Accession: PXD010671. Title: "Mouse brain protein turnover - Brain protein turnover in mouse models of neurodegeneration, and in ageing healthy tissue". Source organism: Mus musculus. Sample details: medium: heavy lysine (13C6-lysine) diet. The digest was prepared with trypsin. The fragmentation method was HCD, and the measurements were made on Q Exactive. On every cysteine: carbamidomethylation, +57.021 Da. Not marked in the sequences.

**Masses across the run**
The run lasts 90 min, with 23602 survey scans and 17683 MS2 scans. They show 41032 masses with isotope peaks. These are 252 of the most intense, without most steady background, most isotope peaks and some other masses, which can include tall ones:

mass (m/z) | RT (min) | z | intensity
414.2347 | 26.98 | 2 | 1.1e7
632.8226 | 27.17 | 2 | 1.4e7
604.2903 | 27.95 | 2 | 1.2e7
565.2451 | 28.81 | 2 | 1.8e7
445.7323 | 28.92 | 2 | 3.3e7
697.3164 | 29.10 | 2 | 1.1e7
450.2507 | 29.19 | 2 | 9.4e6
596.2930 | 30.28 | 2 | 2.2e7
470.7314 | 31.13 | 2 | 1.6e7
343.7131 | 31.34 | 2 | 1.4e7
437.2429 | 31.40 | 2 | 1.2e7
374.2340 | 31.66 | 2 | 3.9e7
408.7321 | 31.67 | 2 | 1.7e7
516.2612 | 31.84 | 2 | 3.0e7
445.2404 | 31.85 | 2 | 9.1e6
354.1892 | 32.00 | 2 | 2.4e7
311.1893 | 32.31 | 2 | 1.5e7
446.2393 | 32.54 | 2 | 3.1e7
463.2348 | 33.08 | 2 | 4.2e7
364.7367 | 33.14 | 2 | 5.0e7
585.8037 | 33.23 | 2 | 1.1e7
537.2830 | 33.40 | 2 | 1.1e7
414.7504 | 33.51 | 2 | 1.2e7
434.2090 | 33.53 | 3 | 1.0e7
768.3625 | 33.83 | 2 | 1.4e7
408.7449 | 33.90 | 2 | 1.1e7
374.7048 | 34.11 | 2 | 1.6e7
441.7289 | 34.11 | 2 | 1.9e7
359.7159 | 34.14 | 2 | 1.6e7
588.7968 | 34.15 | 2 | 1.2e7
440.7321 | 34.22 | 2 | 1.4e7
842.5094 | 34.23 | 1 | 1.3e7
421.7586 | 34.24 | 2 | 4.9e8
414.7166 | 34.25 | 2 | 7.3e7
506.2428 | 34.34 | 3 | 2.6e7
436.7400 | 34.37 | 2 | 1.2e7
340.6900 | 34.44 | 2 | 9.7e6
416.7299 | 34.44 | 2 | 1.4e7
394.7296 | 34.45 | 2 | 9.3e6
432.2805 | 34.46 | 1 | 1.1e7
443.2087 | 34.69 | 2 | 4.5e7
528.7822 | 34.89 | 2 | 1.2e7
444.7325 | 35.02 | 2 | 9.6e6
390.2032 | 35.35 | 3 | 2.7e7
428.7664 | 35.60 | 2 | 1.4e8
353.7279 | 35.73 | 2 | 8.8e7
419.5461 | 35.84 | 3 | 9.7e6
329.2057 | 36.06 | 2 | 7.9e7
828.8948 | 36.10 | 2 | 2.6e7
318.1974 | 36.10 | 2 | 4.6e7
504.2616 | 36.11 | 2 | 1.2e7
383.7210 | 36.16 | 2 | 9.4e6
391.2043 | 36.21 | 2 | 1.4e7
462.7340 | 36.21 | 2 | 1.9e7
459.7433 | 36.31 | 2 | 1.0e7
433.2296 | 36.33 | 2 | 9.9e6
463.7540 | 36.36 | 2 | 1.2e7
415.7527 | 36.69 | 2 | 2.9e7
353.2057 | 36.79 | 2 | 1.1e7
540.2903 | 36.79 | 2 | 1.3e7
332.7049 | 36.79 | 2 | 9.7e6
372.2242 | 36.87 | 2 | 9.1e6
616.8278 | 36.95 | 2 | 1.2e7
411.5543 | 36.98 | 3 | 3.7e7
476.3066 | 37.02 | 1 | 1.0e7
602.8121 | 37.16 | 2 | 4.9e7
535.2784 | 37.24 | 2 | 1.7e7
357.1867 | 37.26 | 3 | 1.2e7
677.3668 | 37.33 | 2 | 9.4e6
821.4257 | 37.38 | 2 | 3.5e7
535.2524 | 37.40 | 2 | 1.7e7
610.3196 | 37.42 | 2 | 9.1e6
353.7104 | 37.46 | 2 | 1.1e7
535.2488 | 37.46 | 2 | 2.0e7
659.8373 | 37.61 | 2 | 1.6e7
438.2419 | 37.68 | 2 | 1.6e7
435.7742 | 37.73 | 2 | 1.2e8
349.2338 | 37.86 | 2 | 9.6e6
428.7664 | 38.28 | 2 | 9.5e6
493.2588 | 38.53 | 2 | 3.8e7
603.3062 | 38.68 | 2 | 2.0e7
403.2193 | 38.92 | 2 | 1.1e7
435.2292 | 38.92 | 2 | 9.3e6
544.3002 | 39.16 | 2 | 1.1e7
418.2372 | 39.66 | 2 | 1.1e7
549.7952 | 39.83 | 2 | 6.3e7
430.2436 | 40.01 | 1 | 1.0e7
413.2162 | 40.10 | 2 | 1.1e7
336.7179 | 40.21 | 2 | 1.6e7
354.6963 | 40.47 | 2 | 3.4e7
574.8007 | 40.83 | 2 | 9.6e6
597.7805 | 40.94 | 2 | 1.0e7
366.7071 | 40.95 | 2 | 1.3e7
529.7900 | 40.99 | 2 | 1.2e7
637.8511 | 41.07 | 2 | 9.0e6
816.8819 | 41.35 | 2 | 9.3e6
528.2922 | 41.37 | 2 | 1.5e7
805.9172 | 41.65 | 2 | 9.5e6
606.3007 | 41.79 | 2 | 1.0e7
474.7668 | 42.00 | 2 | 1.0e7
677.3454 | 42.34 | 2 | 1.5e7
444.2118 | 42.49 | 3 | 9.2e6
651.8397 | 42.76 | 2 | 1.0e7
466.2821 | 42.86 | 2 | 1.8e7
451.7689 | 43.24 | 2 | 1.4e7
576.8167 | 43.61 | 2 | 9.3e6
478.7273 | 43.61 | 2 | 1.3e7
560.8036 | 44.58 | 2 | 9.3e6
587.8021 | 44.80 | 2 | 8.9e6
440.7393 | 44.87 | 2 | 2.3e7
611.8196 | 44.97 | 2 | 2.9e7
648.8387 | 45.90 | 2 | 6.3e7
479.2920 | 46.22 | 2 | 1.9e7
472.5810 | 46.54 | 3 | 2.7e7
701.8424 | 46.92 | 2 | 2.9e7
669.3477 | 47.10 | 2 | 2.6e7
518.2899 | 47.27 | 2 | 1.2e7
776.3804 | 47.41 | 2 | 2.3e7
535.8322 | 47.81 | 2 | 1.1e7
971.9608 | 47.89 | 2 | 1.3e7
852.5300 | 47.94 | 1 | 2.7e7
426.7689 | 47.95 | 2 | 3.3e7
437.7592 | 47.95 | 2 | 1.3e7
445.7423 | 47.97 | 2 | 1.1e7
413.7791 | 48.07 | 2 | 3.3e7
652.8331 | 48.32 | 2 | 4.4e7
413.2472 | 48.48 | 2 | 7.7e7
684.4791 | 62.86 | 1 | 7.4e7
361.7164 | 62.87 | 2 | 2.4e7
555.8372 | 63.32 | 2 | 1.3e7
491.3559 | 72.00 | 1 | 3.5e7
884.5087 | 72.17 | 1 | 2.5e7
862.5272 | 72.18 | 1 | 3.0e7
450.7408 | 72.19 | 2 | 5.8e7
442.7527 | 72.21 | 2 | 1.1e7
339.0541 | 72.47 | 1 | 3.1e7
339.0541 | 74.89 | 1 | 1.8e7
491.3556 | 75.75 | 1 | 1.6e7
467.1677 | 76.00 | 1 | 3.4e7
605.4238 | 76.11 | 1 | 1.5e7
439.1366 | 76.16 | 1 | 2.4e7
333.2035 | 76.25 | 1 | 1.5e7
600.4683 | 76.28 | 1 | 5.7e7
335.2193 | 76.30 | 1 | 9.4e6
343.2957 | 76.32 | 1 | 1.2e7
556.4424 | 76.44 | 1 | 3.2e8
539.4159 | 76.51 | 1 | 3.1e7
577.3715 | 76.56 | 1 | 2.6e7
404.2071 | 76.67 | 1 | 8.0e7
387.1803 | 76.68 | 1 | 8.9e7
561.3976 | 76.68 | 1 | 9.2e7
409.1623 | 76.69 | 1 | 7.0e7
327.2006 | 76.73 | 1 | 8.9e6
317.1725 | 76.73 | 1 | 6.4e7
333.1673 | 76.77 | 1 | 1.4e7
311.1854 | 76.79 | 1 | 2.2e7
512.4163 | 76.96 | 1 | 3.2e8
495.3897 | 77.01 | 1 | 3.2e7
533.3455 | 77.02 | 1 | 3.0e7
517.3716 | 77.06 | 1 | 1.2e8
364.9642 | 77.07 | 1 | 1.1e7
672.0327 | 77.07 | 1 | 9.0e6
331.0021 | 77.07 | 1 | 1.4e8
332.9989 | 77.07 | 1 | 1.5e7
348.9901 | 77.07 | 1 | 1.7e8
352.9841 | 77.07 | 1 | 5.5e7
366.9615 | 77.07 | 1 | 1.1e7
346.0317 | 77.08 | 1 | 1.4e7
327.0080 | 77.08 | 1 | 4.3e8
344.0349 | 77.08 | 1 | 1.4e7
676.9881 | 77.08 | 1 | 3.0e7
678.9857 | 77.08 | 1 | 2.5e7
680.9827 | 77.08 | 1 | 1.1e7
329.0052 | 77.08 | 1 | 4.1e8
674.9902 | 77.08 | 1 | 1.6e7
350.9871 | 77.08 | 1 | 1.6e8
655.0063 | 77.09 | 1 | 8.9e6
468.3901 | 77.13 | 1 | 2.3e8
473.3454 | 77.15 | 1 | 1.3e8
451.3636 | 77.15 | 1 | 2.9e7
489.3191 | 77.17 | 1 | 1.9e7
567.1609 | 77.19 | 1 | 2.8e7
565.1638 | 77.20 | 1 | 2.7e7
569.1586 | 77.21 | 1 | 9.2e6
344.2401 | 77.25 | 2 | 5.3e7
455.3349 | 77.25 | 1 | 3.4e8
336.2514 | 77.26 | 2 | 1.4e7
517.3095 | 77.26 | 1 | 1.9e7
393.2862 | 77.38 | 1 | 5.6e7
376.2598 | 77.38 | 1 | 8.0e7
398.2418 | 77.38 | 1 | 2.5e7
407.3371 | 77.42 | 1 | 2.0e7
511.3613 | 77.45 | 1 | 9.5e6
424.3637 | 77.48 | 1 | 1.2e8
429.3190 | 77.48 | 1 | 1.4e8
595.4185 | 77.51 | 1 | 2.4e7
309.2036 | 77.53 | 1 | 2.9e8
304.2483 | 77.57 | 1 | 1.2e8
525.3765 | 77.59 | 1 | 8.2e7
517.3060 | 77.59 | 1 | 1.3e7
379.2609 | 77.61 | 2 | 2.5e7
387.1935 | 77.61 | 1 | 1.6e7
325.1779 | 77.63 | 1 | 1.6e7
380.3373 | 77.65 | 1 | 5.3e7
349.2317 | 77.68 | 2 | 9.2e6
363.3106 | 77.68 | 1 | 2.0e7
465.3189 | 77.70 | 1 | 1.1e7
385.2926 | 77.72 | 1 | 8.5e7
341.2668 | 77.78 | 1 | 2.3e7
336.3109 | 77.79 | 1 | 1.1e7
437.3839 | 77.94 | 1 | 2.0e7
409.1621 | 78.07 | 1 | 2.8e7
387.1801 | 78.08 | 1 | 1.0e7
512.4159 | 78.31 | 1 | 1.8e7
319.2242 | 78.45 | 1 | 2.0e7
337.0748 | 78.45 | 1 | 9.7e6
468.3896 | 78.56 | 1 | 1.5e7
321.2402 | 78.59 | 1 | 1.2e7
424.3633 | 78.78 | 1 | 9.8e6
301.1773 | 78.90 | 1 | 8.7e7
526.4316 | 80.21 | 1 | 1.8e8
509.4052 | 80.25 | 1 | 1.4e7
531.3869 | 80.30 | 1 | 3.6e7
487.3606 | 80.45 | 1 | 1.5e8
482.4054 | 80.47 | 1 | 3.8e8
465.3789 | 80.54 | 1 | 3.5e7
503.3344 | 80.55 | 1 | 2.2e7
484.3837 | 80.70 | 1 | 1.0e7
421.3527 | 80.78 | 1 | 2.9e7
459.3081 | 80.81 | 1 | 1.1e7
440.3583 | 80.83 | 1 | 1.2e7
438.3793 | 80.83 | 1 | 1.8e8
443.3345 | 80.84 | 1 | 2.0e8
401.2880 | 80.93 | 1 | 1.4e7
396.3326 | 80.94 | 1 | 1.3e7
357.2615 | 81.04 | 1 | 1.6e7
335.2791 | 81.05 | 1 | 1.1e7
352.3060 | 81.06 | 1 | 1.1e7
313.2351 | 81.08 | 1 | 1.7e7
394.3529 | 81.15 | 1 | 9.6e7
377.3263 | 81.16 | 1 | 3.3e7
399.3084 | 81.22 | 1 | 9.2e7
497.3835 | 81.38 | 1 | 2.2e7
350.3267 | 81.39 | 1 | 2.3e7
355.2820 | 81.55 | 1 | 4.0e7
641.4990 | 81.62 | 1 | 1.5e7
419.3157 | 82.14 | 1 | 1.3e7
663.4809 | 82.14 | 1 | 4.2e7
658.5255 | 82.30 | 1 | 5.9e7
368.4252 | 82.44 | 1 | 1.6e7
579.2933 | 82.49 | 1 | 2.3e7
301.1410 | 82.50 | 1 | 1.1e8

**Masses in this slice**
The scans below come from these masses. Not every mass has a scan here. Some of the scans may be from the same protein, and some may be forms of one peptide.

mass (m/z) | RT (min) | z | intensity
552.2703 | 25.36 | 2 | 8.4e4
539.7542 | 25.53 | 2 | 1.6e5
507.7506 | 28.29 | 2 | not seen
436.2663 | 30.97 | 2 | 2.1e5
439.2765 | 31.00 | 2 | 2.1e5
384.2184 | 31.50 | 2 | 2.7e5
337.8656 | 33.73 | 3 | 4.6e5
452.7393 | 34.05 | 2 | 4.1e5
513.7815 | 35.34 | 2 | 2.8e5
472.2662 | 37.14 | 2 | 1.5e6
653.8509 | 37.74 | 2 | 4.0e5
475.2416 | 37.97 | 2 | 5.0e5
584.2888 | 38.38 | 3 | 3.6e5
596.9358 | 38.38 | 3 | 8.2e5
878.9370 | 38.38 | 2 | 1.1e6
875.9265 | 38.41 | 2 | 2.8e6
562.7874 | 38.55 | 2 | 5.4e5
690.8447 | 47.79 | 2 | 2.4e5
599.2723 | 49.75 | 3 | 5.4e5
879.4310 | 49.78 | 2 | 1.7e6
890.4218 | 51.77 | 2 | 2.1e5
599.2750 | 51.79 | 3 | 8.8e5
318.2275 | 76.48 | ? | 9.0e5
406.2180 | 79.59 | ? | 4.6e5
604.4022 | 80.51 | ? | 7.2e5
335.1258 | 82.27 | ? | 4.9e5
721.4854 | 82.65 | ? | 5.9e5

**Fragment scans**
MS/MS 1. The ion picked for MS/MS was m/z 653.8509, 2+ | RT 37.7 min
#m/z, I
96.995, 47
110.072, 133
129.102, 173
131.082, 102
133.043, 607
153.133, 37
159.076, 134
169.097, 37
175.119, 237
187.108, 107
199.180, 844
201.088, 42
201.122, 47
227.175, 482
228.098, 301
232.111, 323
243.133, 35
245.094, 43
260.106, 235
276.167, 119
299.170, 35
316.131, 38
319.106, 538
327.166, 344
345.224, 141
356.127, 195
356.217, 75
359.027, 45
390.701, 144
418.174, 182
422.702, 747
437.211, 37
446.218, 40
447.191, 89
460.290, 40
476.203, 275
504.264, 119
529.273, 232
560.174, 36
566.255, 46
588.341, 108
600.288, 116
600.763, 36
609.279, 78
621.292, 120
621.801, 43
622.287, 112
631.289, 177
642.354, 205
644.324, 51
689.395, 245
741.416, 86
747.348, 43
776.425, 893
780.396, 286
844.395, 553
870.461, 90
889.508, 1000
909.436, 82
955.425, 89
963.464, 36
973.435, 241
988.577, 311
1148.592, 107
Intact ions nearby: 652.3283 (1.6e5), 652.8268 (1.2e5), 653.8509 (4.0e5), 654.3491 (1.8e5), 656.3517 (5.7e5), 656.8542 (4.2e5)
Proposed peptide: SACVLSTQAITR, probable
From: Disco-interacting protein 2 homolog A (Dip2a, Q8BWT5)
What each peak is: 175.119 (y1) | 276.167 (y2) | 460.290 (y4) | 588.341 (y5) | 689.395 (y6) | 776.425 (y7) | 889.508 (y8) | 988.577 (y9) | 159.076 (b2) | 319.106 (b3) | 418.174 (b4) | 131.082 (a2) | 133.043 (imm. C(cam))

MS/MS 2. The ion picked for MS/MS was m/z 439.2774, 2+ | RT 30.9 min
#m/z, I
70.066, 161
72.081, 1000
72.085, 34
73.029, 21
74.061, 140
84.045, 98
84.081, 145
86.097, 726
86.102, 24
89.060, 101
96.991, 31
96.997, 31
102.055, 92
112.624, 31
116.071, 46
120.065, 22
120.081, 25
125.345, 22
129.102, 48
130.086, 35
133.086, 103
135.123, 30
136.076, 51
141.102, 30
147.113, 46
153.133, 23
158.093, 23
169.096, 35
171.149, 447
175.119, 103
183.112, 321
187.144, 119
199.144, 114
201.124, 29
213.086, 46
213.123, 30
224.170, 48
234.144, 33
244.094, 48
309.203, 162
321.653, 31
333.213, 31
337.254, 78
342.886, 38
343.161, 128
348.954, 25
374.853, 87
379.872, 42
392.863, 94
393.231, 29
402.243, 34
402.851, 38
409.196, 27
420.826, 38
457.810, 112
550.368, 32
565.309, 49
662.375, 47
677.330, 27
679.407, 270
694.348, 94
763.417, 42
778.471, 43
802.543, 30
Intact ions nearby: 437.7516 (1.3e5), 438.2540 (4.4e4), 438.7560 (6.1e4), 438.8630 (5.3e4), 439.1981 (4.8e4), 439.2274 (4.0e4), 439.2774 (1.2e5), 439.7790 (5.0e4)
Proposed peptide: VVENVIAK(+6), likely
From: Phosphatidylinositol 3,4,5-trisphosphate-dependent Rac exchanger 2 protein (Prex2, Q3LAC4), if the peptide is right
What each peak is: 153.133 (y1) | 224.170 (y2) | 337.254 (y3) | 550.368 (y5) | 679.407 (y6) | 778.471 (y7) | 199.144 (b2) | 135.123 (y1-18) | 662.375 (y6-17) | 171.149 (a2) | 244.094 (int EN) | 343.161 (int VEN) | 72.081 (imm. V) | 84.045 (imm. E-18) | 86.097 (imm. L/I) | 102.055 (imm. E)

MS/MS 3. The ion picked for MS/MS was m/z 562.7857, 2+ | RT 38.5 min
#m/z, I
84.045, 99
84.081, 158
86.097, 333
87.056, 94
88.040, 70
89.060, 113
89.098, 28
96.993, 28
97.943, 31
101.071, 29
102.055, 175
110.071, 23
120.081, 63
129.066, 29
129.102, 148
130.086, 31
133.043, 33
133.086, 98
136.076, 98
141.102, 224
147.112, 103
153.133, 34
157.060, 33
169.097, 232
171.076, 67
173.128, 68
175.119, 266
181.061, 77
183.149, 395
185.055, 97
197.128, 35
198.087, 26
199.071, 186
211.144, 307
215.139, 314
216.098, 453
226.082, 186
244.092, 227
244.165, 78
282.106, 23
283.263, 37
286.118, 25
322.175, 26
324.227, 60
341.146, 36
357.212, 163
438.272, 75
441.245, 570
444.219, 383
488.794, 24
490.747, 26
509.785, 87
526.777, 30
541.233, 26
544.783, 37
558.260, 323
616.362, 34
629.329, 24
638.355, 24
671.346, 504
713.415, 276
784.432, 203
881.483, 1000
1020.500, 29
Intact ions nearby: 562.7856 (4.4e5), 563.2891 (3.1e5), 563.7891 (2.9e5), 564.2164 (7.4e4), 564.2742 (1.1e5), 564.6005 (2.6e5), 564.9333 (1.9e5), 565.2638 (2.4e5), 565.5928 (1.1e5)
Proposed peptide: NEPLLNPGDR, confident
From: Disco-interacting protein 2 homolog A (Dip2a, Q8BWT5)
What each peak is: 175.119 (y1) | 444.219 (y4) | 558.260 (y5) | 671.346 (y6) | 784.432 (y7) | 881.483 (y8) | 441.245 (y8(2+)) | 244.092 (b2) | 341.146 (b3) | 541.233 (y5-17) | 226.082 (b2-18) | 87.056 (a1) | 216.098 (a2) | 183.149 (int PL-28) | 211.144 (int PL) | 324.227 (int PLL) | 438.272 (int PLLN) | 84.045 (imm. E-18) | 86.097 (imm. L/I) | 88.040 (imm. D) | 102.055 (imm. E)

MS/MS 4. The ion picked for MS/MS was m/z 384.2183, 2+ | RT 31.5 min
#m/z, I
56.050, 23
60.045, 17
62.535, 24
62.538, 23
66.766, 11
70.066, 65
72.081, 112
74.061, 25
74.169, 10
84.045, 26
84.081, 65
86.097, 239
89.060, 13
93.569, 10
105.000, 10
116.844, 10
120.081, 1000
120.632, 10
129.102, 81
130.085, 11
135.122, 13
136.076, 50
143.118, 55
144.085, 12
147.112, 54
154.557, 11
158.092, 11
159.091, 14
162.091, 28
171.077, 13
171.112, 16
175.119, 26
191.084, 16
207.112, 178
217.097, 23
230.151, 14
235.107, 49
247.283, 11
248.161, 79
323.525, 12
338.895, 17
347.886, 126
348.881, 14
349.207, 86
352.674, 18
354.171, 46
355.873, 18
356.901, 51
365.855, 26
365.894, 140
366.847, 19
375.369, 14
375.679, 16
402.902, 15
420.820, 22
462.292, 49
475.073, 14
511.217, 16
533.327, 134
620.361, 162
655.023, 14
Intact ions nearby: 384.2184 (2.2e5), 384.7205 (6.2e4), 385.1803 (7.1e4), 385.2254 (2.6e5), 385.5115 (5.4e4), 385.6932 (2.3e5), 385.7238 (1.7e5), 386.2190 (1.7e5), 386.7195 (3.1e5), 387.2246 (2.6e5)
Proposed peptide: FSALTTK, confident
From: TBC1 domain family member 9B (Tbc1d9b, Q5SVR0)
What each peak is: 147.112 (y1) | 248.161 (y2) | 349.207 (y3) | 462.292 (y4) | 533.327 (y5) | 620.361 (y6) | 235.107 (b2) | 129.102 (y1-18) | 130.085 (y1-17) | 230.151 (y2-18) | 217.097 (b2-18) | 207.112 (a2) | 60.045 (imm. S) | 74.061 (imm. T) | 84.081 (imm. K-17) | 86.097 (imm. L/I) | 120.081 (imm. F)

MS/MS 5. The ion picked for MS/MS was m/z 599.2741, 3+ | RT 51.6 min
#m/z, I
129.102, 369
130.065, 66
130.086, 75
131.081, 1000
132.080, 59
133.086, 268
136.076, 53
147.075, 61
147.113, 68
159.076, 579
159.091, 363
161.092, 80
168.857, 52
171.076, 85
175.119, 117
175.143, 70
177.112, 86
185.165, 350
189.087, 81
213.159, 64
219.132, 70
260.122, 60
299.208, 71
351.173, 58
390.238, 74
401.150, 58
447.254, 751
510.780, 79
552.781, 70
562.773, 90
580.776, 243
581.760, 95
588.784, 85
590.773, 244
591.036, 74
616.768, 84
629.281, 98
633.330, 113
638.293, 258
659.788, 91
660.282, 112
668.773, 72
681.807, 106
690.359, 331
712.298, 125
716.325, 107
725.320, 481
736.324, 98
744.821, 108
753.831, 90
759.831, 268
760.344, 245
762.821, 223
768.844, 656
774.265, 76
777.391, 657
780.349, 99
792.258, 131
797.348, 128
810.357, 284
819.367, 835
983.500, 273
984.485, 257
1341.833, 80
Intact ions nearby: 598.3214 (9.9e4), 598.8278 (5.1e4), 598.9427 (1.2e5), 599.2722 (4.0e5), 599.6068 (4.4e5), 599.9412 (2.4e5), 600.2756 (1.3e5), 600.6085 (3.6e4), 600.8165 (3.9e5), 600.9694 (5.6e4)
Proposed peptide: SATSSSPGSPIHSLETSL with a potassium ion in place of a proton (+37.956 Da) (unlocalised), unlikely; SATSSSPGSPLHSLETSL, carrying a potassium ion in place of a proton (+37.956 Da) at an undetermined site, unlikely
The I/L forms fit the peaks equally well.
From: Plasma membrane calcium-transporting ATPase 2 (Atp2b2, Q9R0K7) (or a close relative), if the peptide is right
What each peak is, assuming the first: 219.132 (y2) | 638.293 (y12(2+)) | 681.807 (y13(2+)) | 725.320 (y14(2+)) | 768.844 (y15(2+)) | 819.367 (y16(2+)) | 159.076 (b2) | 260.122 (b3) | 580.776 (y11-18(2+)) | 629.281 (y12-18(2+)) | 716.325 (y14-18(2+)) | 759.831 (y15-18(2+)) | 810.357 (y16-18(2+)) | 780.349 (b16-18(2+)) | 131.081 (a2) | 161.092 (int TS-28) | 171.076 (int TS-18) | 189.087 (int TS)

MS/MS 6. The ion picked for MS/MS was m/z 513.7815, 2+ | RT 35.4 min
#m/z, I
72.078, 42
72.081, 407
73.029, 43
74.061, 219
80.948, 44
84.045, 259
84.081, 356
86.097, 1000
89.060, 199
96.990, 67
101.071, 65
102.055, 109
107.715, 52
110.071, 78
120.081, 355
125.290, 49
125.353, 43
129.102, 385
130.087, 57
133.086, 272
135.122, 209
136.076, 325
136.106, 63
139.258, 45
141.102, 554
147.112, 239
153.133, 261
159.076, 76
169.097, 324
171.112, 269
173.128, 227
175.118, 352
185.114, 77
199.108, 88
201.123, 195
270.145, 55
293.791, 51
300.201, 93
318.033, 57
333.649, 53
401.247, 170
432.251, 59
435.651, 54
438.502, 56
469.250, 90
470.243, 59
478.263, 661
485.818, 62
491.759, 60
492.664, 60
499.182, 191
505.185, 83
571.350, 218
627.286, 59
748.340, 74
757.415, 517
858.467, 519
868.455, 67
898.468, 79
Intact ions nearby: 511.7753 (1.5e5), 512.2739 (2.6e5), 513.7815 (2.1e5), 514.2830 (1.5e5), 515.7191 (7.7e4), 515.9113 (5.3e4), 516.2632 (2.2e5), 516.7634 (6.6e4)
Proposed peptide: APTGEVATFK(+6), confident
From: Disco-interacting protein 2 homolog A (Dip2a, Q8BWT5)
What each peak is: 153.133 (y1) | 300.201 (y2) | 401.247 (y3) | 571.350 (y5) | 757.415 (y7) | 858.467 (y8) | 478.263 (y9(2+)) | 169.097 (b2) | 270.145 (b3) | 135.122 (y1-18) | 136.106 (y1-17) | 469.250 (y9-18(2+)) | 141.102 (a2) | 72.081 (imm. V) | 74.061 (imm. T) | 84.045 (imm. E-18) | 102.055 (imm. E) | 120.081 (imm. F)

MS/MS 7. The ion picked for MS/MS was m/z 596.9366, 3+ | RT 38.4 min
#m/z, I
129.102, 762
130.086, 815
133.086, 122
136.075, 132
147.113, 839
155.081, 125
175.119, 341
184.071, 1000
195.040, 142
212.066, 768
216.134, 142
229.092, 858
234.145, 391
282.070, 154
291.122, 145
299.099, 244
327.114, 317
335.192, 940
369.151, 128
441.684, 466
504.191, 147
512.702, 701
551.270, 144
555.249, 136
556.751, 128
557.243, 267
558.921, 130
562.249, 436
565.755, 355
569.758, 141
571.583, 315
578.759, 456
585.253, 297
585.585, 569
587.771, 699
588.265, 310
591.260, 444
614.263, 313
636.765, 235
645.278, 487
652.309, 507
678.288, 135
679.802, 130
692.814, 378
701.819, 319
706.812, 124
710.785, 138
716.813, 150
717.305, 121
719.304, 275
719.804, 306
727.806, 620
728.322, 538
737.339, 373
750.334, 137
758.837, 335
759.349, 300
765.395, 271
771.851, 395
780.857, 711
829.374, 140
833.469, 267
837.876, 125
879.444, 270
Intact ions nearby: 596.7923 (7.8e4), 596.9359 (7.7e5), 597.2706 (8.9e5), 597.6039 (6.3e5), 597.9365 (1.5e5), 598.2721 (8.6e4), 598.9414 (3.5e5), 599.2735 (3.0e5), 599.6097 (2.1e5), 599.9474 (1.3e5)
Proposed peptide: NNSAIDSGINLTTDTSK with a calcium ion in place of two protons (+37.947 Da); the site is not settled, probable
From: Plasma membrane calcium-transporting ATPase 2 (Atp2b2, Q9R0K7)
What each peak is: 147.113 (y1) | 234.145 (y2) | 335.192 (y3) | 551.270 (y5) | 652.309 (y6) | 765.395 (y7) | 879.444 (y8) | 645.278 (y12(2+)) | 701.819 (y13(2+)) | 737.339 (y14(2+)) | 780.857 (y15(2+)) | 837.876 (y16(2+)) | 558.921 (y16(3+)) | 229.092 (b2) | 129.102 (y1-18) | 130.086 (y1-17) | 216.134 (y2-18) | 636.765 (y12-17(2+)) | 692.814 (y13-18(2+)) | 771.851 (y15-18(2+)) | 829.374 (y16-17(2+)) | 212.066 (b2-17) | 299.099 (b3-17) | 369.151 (b4-18) | 591.260 (p-17(3+))

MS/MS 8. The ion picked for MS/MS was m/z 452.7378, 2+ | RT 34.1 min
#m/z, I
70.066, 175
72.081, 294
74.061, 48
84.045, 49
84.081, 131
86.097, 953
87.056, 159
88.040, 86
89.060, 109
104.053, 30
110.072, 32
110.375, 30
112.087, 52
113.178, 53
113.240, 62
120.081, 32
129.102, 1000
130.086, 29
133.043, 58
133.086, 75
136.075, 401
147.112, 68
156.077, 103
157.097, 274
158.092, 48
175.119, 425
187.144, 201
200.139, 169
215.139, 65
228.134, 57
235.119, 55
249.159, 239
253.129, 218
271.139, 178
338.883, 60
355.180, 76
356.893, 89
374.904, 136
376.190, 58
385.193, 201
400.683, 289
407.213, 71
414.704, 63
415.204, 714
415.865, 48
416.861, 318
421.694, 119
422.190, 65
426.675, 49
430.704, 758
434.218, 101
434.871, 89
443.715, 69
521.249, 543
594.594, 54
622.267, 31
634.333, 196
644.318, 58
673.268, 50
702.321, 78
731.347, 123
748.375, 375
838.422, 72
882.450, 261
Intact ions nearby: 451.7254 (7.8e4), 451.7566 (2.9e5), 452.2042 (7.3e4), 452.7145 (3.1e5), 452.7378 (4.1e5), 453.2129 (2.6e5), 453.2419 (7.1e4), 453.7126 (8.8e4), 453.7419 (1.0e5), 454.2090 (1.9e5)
Proposed peptide: GVNLSCVR, confident
From: Disco-interacting protein 2 homolog A (Dip2a, Q8BWT5)
What each peak is: 175.119 (y1) | 434.218 (y3) | 521.249 (y4) | 634.333 (y5) | 748.375 (y6) | 157.097 (b2) | 271.139 (b3) | 158.092 (y1-17) | 731.347 (y6-17) | 253.129 (b3-18) | 129.102 (a2) | 200.139 (int NL-28) | 228.134 (int NL) | 72.081 (imm. V) | 86.097 (imm. L/I) | 87.056 (imm. N) | 112.087 (imm. R-17) | 133.043 (imm. C(cam))

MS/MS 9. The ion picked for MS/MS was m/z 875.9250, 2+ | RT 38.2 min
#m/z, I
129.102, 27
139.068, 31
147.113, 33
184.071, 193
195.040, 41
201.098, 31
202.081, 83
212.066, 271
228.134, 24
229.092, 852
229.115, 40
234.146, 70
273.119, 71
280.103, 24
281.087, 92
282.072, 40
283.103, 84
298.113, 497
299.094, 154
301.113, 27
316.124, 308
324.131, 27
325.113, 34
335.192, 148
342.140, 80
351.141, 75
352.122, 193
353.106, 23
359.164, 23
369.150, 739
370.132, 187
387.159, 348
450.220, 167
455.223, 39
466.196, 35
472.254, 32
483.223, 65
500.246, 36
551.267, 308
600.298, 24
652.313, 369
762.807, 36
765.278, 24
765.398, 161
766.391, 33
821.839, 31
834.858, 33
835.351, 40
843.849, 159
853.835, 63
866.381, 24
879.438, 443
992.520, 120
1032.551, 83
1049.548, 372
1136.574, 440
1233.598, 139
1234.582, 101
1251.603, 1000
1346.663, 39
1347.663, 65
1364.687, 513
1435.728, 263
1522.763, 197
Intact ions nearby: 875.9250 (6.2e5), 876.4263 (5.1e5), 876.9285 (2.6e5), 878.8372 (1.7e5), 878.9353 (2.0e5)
Against scan 7, this peptide measures about 37.95 Da lighter. Recurring here: scan 7's b2, y1, y2, y3, y5, y6, y7 and y8.
Proposed peptide: NNSAIDSGINLTTDTSK, confident
From: Plasma membrane calcium-transporting ATPase 2 (Atp2b2, Q9R0K7)
What each peak is: 147.113 (y1) | 234.146 (y2) | 335.192 (y3) | 450.220 (y4) | 551.267 (y5) | 652.313 (y6) | 765.398 (y7) | 879.438 (y8) | 992.520 (y9) | 1049.548 (y10) | 1136.574 (y11) | 1251.603 (y12) | 1364.687 (y13) | 1435.728 (y14) | 1522.763 (y15) | 229.092 (b2) | 316.124 (b3) | 387.159 (b4) | 500.246 (b5) | 129.102 (y1-18) | 1233.598 (y12-18) | 1234.582 (y12-17) | 1346.663 (y13-18) | 1347.663 (y13-17) | 212.066 (b2-17) | 298.113 (b3-18) | 299.094 (b3-17) | 369.150 (b4-18) | 370.132 (b4-17) | 483.223 (b5-17) | 201.098 (a2) | 359.164 (a4) | 184.071 (int NS-18) | 202.081 (int NS) | 228.134 (int IN) | 229.115 (int ID) | 273.119 (int NSA)

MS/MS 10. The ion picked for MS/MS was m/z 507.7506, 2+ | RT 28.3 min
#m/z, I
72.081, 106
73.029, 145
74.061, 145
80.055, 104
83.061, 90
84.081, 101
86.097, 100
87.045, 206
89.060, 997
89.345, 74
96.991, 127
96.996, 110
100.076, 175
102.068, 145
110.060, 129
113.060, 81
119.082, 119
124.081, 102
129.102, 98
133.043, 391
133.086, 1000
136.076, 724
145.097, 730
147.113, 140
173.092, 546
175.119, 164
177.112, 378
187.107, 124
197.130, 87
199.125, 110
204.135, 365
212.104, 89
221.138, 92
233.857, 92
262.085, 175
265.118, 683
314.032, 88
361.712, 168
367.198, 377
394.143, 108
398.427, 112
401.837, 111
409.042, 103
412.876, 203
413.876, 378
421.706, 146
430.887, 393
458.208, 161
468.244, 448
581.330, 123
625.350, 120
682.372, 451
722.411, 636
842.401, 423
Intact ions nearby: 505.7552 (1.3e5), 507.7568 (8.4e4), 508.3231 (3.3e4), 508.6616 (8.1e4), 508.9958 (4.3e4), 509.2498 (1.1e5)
Proposed peptide: ATCTLTYGK, confident
From: Disco-interacting protein 2 homolog A (Dip2a, Q8BWT5)
What each peak is: 147.113 (y1) | 204.135 (y2) | 367.198 (y3) | 468.244 (y4) | 581.330 (y5) | 682.372 (y6) | 842.401 (y7) | 421.706 (y7(2+)) | 173.092 (b2) | 129.102 (y1-18) | 187.107 (y2-17) | 145.097 (a2) | 74.061 (imm. T) | 84.081 (imm. K-17) | 86.097 (imm. L/I) | 133.043 (imm. C(cam)) | 136.076 (imm. Y)

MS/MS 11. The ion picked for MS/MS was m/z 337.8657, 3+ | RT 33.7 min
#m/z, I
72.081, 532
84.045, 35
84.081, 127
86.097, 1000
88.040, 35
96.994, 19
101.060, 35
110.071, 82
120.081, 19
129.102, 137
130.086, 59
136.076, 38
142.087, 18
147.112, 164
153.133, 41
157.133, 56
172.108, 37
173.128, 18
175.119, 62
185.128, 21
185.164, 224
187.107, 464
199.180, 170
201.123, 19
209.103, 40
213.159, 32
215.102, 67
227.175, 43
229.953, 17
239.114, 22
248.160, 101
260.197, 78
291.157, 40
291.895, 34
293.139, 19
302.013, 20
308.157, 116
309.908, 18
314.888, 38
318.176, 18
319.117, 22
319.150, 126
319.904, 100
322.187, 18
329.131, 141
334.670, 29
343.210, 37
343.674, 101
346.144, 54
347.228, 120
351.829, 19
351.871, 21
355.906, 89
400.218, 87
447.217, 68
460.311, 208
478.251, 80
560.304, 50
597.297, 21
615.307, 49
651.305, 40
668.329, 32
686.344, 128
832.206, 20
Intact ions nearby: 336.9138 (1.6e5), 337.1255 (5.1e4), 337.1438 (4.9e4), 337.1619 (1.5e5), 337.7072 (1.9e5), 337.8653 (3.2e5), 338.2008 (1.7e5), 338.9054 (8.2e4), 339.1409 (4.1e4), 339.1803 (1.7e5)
Proposed peptide: VIIAHTETK, confident
From: Disco-interacting protein 2 homolog A (Dip2a, Q8BWT5)
What each peak is: 147.112 (y1) | 248.160 (y2) | 478.251 (y4) | 615.307 (y5) | 308.157 (y5(2+)) | 686.344 (y6) | 343.674 (y6(2+)) | 400.218 (y7(2+)) | 213.159 (b2) | 129.102 (y1-18) | 130.086 (y1-17) | 597.297 (y5-18) | 668.329 (y6-18) | 334.670 (y6-18(2+)) | 185.164 (a2) | 157.133 (int IA-28) | 185.128 (int IA) | 199.180 (int II-28) | 209.103 (int AH) | 227.175 (int II) | 239.114 (int HT) | 322.187 (int IAH) | 72.081 (imm. V) | 84.045 (imm. E-18) | 84.081 (imm. K-17) | 86.097 (imm. L/I) | 110.071 (imm. H)

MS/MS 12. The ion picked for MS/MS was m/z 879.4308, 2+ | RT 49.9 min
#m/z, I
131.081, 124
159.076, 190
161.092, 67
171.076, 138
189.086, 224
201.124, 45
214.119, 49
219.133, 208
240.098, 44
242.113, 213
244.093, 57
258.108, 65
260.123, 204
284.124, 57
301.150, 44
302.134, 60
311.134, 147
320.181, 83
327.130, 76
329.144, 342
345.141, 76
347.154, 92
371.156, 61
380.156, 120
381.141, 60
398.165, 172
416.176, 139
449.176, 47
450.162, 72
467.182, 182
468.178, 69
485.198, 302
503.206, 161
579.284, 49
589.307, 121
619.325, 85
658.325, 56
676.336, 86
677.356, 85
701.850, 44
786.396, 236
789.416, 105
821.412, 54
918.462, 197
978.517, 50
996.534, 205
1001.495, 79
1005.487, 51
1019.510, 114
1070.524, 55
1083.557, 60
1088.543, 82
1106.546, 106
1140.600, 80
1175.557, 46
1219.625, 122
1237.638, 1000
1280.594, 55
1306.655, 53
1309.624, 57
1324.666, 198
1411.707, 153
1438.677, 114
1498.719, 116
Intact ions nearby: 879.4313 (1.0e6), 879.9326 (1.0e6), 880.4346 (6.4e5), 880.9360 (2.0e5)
Proposed peptide: SATSSSPGSPIHSLETSL, possible; SATSSSPGSPLHSLETSL, possible
The I/L forms fit the peaks equally well.
From: Plasma membrane calcium-transporting ATPase 2 (Atp2b2, Q9R0K7) (or a close relative)
What each peak is, assuming the first: 219.133 (y2) | 320.181 (y3) | 786.396 (y7) | 996.534 (y9) | 1083.557 (y10) | 1237.638 (y12) | 619.325 (y12(2+)) | 1324.666 (y13) | 1411.707 (y14) | 1498.719 (y15) | 159.076 (b2) | 260.123 (b3) | 347.154 (b4) | 1309.624 (b14) | 1438.677 (b15) | 201.124 (y2-18) | 978.517 (y9-18) | 1219.625 (y12-18) | 1306.655 (y13-18) | 242.113 (b3-18) | 329.144 (b4-18) | 416.176 (b5-18) | 503.206 (b6-18) | 131.081 (a2) | 161.092 (int TS-28) | 171.076 (int TS-18) | 189.086 (int TS) | 589.307 (int PGSPIH) | 677.356 (int PIHSLE)

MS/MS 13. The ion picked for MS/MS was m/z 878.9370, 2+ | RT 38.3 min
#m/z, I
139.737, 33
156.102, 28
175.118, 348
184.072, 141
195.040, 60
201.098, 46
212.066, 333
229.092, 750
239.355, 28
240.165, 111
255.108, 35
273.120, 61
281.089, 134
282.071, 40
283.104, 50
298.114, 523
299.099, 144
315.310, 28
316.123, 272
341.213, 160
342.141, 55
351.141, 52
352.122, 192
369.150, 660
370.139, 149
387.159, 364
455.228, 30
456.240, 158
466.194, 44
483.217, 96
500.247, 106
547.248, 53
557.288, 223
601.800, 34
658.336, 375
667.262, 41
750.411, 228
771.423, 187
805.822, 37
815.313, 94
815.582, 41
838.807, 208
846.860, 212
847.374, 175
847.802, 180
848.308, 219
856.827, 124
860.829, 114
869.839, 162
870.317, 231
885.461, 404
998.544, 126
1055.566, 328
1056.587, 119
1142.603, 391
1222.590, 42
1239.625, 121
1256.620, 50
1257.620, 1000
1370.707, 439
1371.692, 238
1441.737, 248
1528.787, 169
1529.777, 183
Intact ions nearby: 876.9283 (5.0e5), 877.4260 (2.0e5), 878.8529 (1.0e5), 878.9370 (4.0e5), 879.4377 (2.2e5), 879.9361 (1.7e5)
Relative to scan 9, this peptide measures about 6.02 Da heavier. Recurring here: scan 9's b2, b3, b4 and b5. Shifted by that mass: that scan's y2 to 240.165, y3 to 341.213, y4 to 456.240, y5 to 557.288, y6 to 658.336.
Proposed peptide: NNSAIDSGINLTTDTSK(+6), confident
From: Plasma membrane calcium-transporting ATPase 2 (Atp2b2, Q9R0K7)
What each peak is: 240.165 (y2) | 341.213 (y3) | 456.240 (y4) | 557.288 (y5) | 658.336 (y6) | 771.423 (y7) | 885.461 (y8) | 998.544 (y9) | 1055.566 (y10) | 1142.603 (y11) | 1257.620 (y12) | 1370.707 (y13) | 1441.737 (y14) | 1528.787 (y15) | 229.092 (b2) | 316.123 (b3) | 387.159 (b4) | 500.247 (b5) | 1239.625 (y12-18) | 212.066 (b2-17) | 298.114 (b3-18) | 299.099 (b3-17) | 369.150 (b4-18) | 370.139 (b4-17) | 483.217 (b5-17) | 201.098 (a2) | 255.108 (int NSA-18) | 273.120 (int NSA) | 1529.777 (y15+i)

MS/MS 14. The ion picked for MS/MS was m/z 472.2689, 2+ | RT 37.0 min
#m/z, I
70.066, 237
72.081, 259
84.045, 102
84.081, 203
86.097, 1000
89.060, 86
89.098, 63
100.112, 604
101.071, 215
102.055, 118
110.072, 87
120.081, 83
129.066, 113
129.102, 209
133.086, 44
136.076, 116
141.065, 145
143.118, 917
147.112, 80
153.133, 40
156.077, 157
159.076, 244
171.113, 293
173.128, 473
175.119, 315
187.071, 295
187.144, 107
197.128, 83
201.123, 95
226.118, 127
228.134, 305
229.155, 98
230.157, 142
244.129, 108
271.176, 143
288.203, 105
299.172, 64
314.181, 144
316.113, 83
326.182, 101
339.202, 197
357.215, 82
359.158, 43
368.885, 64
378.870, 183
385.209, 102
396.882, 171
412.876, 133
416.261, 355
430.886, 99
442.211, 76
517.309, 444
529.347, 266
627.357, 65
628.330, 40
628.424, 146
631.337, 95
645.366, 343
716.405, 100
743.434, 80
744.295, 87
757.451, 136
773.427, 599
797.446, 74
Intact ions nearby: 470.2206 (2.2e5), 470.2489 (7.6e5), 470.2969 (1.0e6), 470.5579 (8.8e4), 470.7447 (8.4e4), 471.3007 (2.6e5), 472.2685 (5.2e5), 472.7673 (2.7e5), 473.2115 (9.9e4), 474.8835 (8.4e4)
Proposed peptide: GLGAQTGALR, confident
From: Disco-interacting protein 2 homolog A (Dip2a, Q8BWT5)
What each peak is: 175.119 (y1) | 288.203 (y2) | 416.261 (y4) | 517.309 (y5) | 645.366 (y6) | 716.405 (y7) | 773.427 (y8) | 171.113 (b2) | 228.134 (b3) | 299.172 (b4) | 271.176 (y2-17) | 627.357 (y6-18) | 314.181 (y6-18(2+)) | 143.118 (a2) | 129.066 (int GA) | 141.065 (int TG-18) | 159.076 (int TG) | 84.045 (imm. Q-17) | 86.097 (imm. L/I) | 101.071 (imm. Q)

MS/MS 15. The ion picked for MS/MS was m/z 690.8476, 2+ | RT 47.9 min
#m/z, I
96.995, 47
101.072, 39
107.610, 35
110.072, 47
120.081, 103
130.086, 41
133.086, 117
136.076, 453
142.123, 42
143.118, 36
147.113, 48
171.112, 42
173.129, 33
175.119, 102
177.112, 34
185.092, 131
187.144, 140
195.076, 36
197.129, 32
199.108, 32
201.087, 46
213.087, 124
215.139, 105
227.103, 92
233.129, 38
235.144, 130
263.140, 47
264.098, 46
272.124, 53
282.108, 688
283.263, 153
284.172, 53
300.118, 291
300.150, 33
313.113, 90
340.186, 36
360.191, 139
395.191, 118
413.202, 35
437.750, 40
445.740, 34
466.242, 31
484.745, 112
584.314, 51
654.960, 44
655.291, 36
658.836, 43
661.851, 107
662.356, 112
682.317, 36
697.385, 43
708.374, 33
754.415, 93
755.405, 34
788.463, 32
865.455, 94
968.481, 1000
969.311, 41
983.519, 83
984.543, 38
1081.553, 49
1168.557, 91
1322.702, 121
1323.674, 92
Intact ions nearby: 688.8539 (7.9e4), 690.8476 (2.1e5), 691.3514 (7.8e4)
Proposed peptide: DPSLPYLEQYR, confident
From: TBC1 domain family member 9B (Tbc1d9b, Q5SVR0) (or a close relative)
What each peak is: 175.119 (y1) | 466.242 (y3) | 708.374 (y5) | 968.481 (y7) | 484.745 (y7(2+)) | 213.087 (b2) | 300.118 (b3) | 413.202 (b4) | 195.076 (b2-18) | 282.108 (b3-18) | 395.191 (b4-18) | 185.092 (a2) | 272.124 (a3) | 101.072 (imm. Q) | 136.076 (imm. Y)

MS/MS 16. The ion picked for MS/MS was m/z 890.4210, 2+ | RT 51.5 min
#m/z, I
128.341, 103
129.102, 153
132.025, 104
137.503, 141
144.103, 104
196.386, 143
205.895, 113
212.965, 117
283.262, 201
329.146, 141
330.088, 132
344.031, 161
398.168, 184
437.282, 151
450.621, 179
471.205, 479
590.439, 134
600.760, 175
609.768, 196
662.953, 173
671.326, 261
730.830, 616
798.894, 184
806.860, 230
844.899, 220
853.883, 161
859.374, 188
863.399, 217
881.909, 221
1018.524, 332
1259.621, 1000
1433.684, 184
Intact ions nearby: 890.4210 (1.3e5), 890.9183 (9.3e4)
Proposed peptide: SATSSSPGSPIHSLETSL + a sodium ion in place of a proton (+21.982 Da) (site open), unlikely; SATSSSPGSPLHSLETSL with a sodium ion in place of a proton (+21.982 Da); the site is not settled, unlikely
The I/L forms fit the peaks equally well.
From: Plasma membrane calcium-transporting ATPase 2 (Atp2b2, Q9R0K7) (or a close relative), if the peptide is right
What each peak is, assuming the first: 471.205 (y4) | 671.326 (y6) | 1018.524 (y9) | 1259.621 (y12) | 1433.684 (y14) | 859.374 (b10) | 730.830 (b15(2+)) | 329.146 (b4-18) | 881.909 (p-17(2+))

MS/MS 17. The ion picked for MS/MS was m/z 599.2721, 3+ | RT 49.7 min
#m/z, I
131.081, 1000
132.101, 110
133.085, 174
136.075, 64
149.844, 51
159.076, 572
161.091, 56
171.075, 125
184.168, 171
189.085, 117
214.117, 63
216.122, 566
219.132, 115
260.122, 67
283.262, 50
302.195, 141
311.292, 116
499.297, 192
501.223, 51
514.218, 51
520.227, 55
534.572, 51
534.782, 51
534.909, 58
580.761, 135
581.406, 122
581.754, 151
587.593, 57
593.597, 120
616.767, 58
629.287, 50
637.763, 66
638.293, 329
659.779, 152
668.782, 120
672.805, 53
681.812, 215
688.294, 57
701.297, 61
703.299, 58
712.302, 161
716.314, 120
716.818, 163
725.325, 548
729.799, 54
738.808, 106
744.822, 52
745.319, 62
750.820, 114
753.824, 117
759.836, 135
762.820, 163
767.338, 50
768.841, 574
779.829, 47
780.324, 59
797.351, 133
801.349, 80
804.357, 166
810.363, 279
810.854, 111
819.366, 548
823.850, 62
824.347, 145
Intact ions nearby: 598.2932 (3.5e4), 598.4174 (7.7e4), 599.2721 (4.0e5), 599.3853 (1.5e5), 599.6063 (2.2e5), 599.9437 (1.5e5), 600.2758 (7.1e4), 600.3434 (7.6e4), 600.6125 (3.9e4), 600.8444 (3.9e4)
Proposed peptide: SATSSSPGSPIHSLETSL + a calcium ion in place of two protons (+37.947 Da) (site open), possible; SATSSSPGSPLHSLETSL plus a calcium ion in place of two protons (+37.947 Da), site not determined, possible
The I/L forms fit the peaks equally well.
From: Plasma membrane calcium-transporting ATPase 2 (Atp2b2, Q9R0K7) (or a close relative)
What each peak is, assuming the first: 132.101 (y1) | 219.132 (y2) | 824.347 (y7) | 638.293 (y12(2+)) | 681.812 (y13(2+)) | 725.325 (y14(2+)) | 768.841 (y15(2+)) | 819.366 (y16(2+)) | 159.076 (b2) | 260.122 (b3) | 738.808 (b15(2+)) | 580.761 (y11-18(2+)) | 629.287 (y12-18(2+)) | 672.805 (y13-18(2+)) | 716.314 (y14-18(2+)) | 759.836 (y15-18(2+)) | 810.363 (y16-18(2+)) | 780.324 (b16-18(2+)) | 823.850 (b17-18(2+)) | 131.081 (a2) | 593.597 (p-17(3+)) | 161.091 (int TS-28) | 171.075 (int TS-18) | 189.085 (int TS) | 716.818 (y14-18(2+)+i)

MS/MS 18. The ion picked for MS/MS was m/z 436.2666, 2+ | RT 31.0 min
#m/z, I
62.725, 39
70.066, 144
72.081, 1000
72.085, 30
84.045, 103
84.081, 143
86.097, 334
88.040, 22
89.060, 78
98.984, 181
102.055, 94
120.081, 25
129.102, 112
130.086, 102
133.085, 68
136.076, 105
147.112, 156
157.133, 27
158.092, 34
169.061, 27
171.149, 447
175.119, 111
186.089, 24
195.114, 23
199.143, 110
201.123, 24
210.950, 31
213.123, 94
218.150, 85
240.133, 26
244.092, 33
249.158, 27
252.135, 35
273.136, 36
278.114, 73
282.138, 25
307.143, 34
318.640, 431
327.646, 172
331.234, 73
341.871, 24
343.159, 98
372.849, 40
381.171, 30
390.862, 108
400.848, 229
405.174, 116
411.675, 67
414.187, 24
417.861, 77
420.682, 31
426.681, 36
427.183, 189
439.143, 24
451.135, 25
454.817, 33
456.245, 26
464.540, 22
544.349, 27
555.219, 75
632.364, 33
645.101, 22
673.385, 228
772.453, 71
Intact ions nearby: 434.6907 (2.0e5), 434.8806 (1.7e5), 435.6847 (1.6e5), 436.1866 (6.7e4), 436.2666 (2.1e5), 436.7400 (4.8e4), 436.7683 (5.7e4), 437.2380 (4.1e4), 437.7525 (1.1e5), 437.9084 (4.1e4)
Proposed peptide: VVENVIAK, confident
From: Phosphatidylinositol 3,4,5-trisphosphate-dependent Rac exchanger 2 protein (Prex2, Q3LAC4)
What each peak is: 147.112 (y1) | 218.150 (y2) | 331.234 (y3) | 544.349 (y5) | 673.385 (y6) | 772.453 (y7) | 199.143 (b2) | 129.102 (y1-18) | 130.086 (y1-17) | 201.123 (y2-17) | 171.149 (a2) | 244.092 (int EN) | 343.159 (int VEN) | 456.245 (int ENVI) | 72.081 (imm. V) | 84.045 (imm. E-18) | 84.081 (imm. K-17) | 86.097 (imm. L/I) | 102.055 (imm. E)

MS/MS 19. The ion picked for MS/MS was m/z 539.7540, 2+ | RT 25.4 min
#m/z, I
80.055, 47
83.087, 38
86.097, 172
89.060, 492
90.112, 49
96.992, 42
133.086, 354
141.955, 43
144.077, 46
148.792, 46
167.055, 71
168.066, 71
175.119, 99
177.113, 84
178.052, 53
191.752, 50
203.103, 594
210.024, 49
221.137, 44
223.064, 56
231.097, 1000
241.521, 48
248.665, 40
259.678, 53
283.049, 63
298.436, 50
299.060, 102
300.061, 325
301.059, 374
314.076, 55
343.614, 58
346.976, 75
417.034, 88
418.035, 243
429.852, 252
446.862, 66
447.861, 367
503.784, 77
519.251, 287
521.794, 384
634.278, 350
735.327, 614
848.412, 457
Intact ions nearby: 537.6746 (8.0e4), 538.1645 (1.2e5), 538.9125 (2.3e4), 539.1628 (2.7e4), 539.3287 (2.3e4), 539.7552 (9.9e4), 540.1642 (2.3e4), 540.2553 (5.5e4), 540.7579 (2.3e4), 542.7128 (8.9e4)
Proposed peptide: TELTDASGER, confident
From: Disco-interacting protein 2 homolog A (Dip2a, Q8BWT5)
What each peak is: 175.119 (y1) | 519.251 (y5) | 634.278 (y6) | 735.327 (y7) | 848.412 (y8) | 231.097 (b2) | 203.103 (a2) | 86.097 (imm. L/I)

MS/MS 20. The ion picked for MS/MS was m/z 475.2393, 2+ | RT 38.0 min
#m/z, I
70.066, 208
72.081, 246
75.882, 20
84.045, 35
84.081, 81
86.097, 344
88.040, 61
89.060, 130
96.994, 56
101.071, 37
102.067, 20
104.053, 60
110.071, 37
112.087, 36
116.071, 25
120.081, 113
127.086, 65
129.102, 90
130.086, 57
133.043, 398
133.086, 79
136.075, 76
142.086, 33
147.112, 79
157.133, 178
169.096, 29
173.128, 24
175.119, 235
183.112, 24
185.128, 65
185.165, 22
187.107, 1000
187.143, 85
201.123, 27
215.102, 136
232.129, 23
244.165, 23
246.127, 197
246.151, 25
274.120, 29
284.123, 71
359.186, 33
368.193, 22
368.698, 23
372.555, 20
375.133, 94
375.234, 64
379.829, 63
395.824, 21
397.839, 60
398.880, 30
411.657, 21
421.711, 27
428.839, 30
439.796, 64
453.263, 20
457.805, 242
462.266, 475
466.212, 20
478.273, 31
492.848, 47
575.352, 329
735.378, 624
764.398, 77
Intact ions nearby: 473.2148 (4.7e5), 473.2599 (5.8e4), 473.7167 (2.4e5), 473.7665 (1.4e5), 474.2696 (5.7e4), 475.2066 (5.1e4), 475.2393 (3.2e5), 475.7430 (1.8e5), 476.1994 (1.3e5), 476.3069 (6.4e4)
Proposed peptide: DVCLSSLR, confident
From: Disco-interacting protein 2 homolog A (Dip2a, Q8BWT5)
What each peak is: 175.119 (y1) | 375.234 (y3) | 462.266 (y4) | 575.352 (y5) | 735.378 (y6) | 368.193 (y6(2+)) | 215.102 (b2) | 375.133 (b3) | 359.186 (y6-18(2+)) | 88.040 (a1) | 187.107 (a2) | 173.128 (int LS-28) | 183.112 (int LS-18) | 201.123 (int LS) | 246.127 (int CL-28) | 274.120 (int CL) | 72.081 (imm. V) | 86.097 (imm. L/I) | 112.087 (imm. R-17) | 133.043 (imm. C(cam))

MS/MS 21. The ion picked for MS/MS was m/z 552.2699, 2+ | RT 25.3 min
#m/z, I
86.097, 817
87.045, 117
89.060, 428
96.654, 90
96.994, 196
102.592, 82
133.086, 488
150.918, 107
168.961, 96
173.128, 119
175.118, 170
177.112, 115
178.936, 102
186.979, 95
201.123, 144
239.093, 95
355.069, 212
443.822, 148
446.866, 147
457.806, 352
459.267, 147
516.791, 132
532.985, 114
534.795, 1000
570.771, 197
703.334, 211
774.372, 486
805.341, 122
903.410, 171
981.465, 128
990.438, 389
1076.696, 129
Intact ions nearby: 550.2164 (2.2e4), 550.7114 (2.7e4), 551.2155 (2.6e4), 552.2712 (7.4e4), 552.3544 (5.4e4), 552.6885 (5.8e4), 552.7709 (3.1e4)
Proposed peptide: LSEAEDNVAR, confident
From: FERM and PDZ domain-containing protein 4 (Frmpd4, A2AFR3)
What each peak is: 175.118 (y1) | 459.267 (y4) | 703.334 (y6) | 774.372 (y7) | 903.410 (y8) | 990.438 (y9) | 201.123 (b2) | 173.128 (a2) | 86.097 (imm. L/I)

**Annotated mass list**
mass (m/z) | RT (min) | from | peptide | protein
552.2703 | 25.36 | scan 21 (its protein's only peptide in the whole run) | LSEAEDNVAR | Frmpd4 (rests on one peptide)
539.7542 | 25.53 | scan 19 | TELTDASGER | Dip2a
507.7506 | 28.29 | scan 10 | ATCTLTYGK | Dip2a
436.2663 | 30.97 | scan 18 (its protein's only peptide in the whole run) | VVENVIAK | Prex2 (rests on one peptide)
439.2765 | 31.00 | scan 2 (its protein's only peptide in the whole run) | VVENVIAK(+6) (uncertain) | Prex2, if the peptide is right (rests on one peptide)
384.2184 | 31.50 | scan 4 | FSALTTK | Tbc1d9b
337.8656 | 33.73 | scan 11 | VIIAHTETK | Dip2a
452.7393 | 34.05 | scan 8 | GVNLSCVR | Dip2a
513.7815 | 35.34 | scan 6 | APTGEVATFK(+6) | Dip2a
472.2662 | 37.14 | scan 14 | GLGAQTGALR | Dip2a
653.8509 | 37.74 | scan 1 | SACVLSTQAITR | Dip2a
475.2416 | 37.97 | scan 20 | DVCLSSLR | Dip2a
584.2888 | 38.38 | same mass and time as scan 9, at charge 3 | NNSAIDSGINLTTDTSK | Atp2b2
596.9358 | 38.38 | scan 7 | NNSAIDSGINLTTDTSK + a calcium ion in place of two protons (+37.947 Da) (site open) | Atp2b2
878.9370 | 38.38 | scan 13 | NNSAIDSGINLTTDTSK(+6) | Atp2b2
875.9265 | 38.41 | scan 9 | NNSAIDSGINLTTDTSK | Atp2b2
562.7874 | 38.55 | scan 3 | NEPLLNPGDR | Dip2a
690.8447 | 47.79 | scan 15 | DPSLPYLEQYR | Tbc1d9b (or a close relative)
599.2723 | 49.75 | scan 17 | SATSSSPGSPIHSLETSL, carrying a calcium ion in place of two protons (+37.947 Da) at an undetermined site (I or L uncertain) | Atp2b2 (or a close relative)
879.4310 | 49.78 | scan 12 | SATSSSPGSPIHSLETSL (I or L uncertain) | Atp2b2 (or a close relative)
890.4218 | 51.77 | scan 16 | SATSSSPGSPIHSLETSL + a sodium ion in place of a proton (+21.982 Da) (site open) (only a guess) | Atp2b2 (or a close relative), if the peptide is right
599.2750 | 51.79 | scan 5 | SATSSSPGSPIHSLETSL + a potassium ion in place of a proton (+37.956 Da) (site open) (only a guess) | Atp2b2 (or a close relative), if the peptide is right
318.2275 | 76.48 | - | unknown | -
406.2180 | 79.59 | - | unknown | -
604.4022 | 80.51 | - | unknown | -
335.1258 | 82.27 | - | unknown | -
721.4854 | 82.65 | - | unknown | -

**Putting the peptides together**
- Scans 1, 3, 6, 8, 10, 11, 14, 19 and 20: 9 peptides of Disco-interacting protein 2 homolog A (Dip2a, Q8BWT5). These scans cover residues 313-321, 341-350, 419-428, 575-582, 1048-1059, 1209-1218, 1221-1228, 1322-1330 and 1391-1400 of its 1523 residues.
- Scans 4 and 15: 2 peptides of TBC1 domain family member 9B (Tbc1d9b, Q5SVR0). These scans cover residues 849-859 and 1071-1077 of its 1263 residues. 1 of the peptides could also come from a close relative.
- Scans 7, 9, 12, 13 and 17: 2 peptides of Plasma membrane calcium-transporting ATPase 2 (Atp2b2, Q9R0K7). These scans cover residues 1164-1198 of its 1198 residues. 1 of the peptides could also come from a close relative. Scans 5 and 16 may belong here too.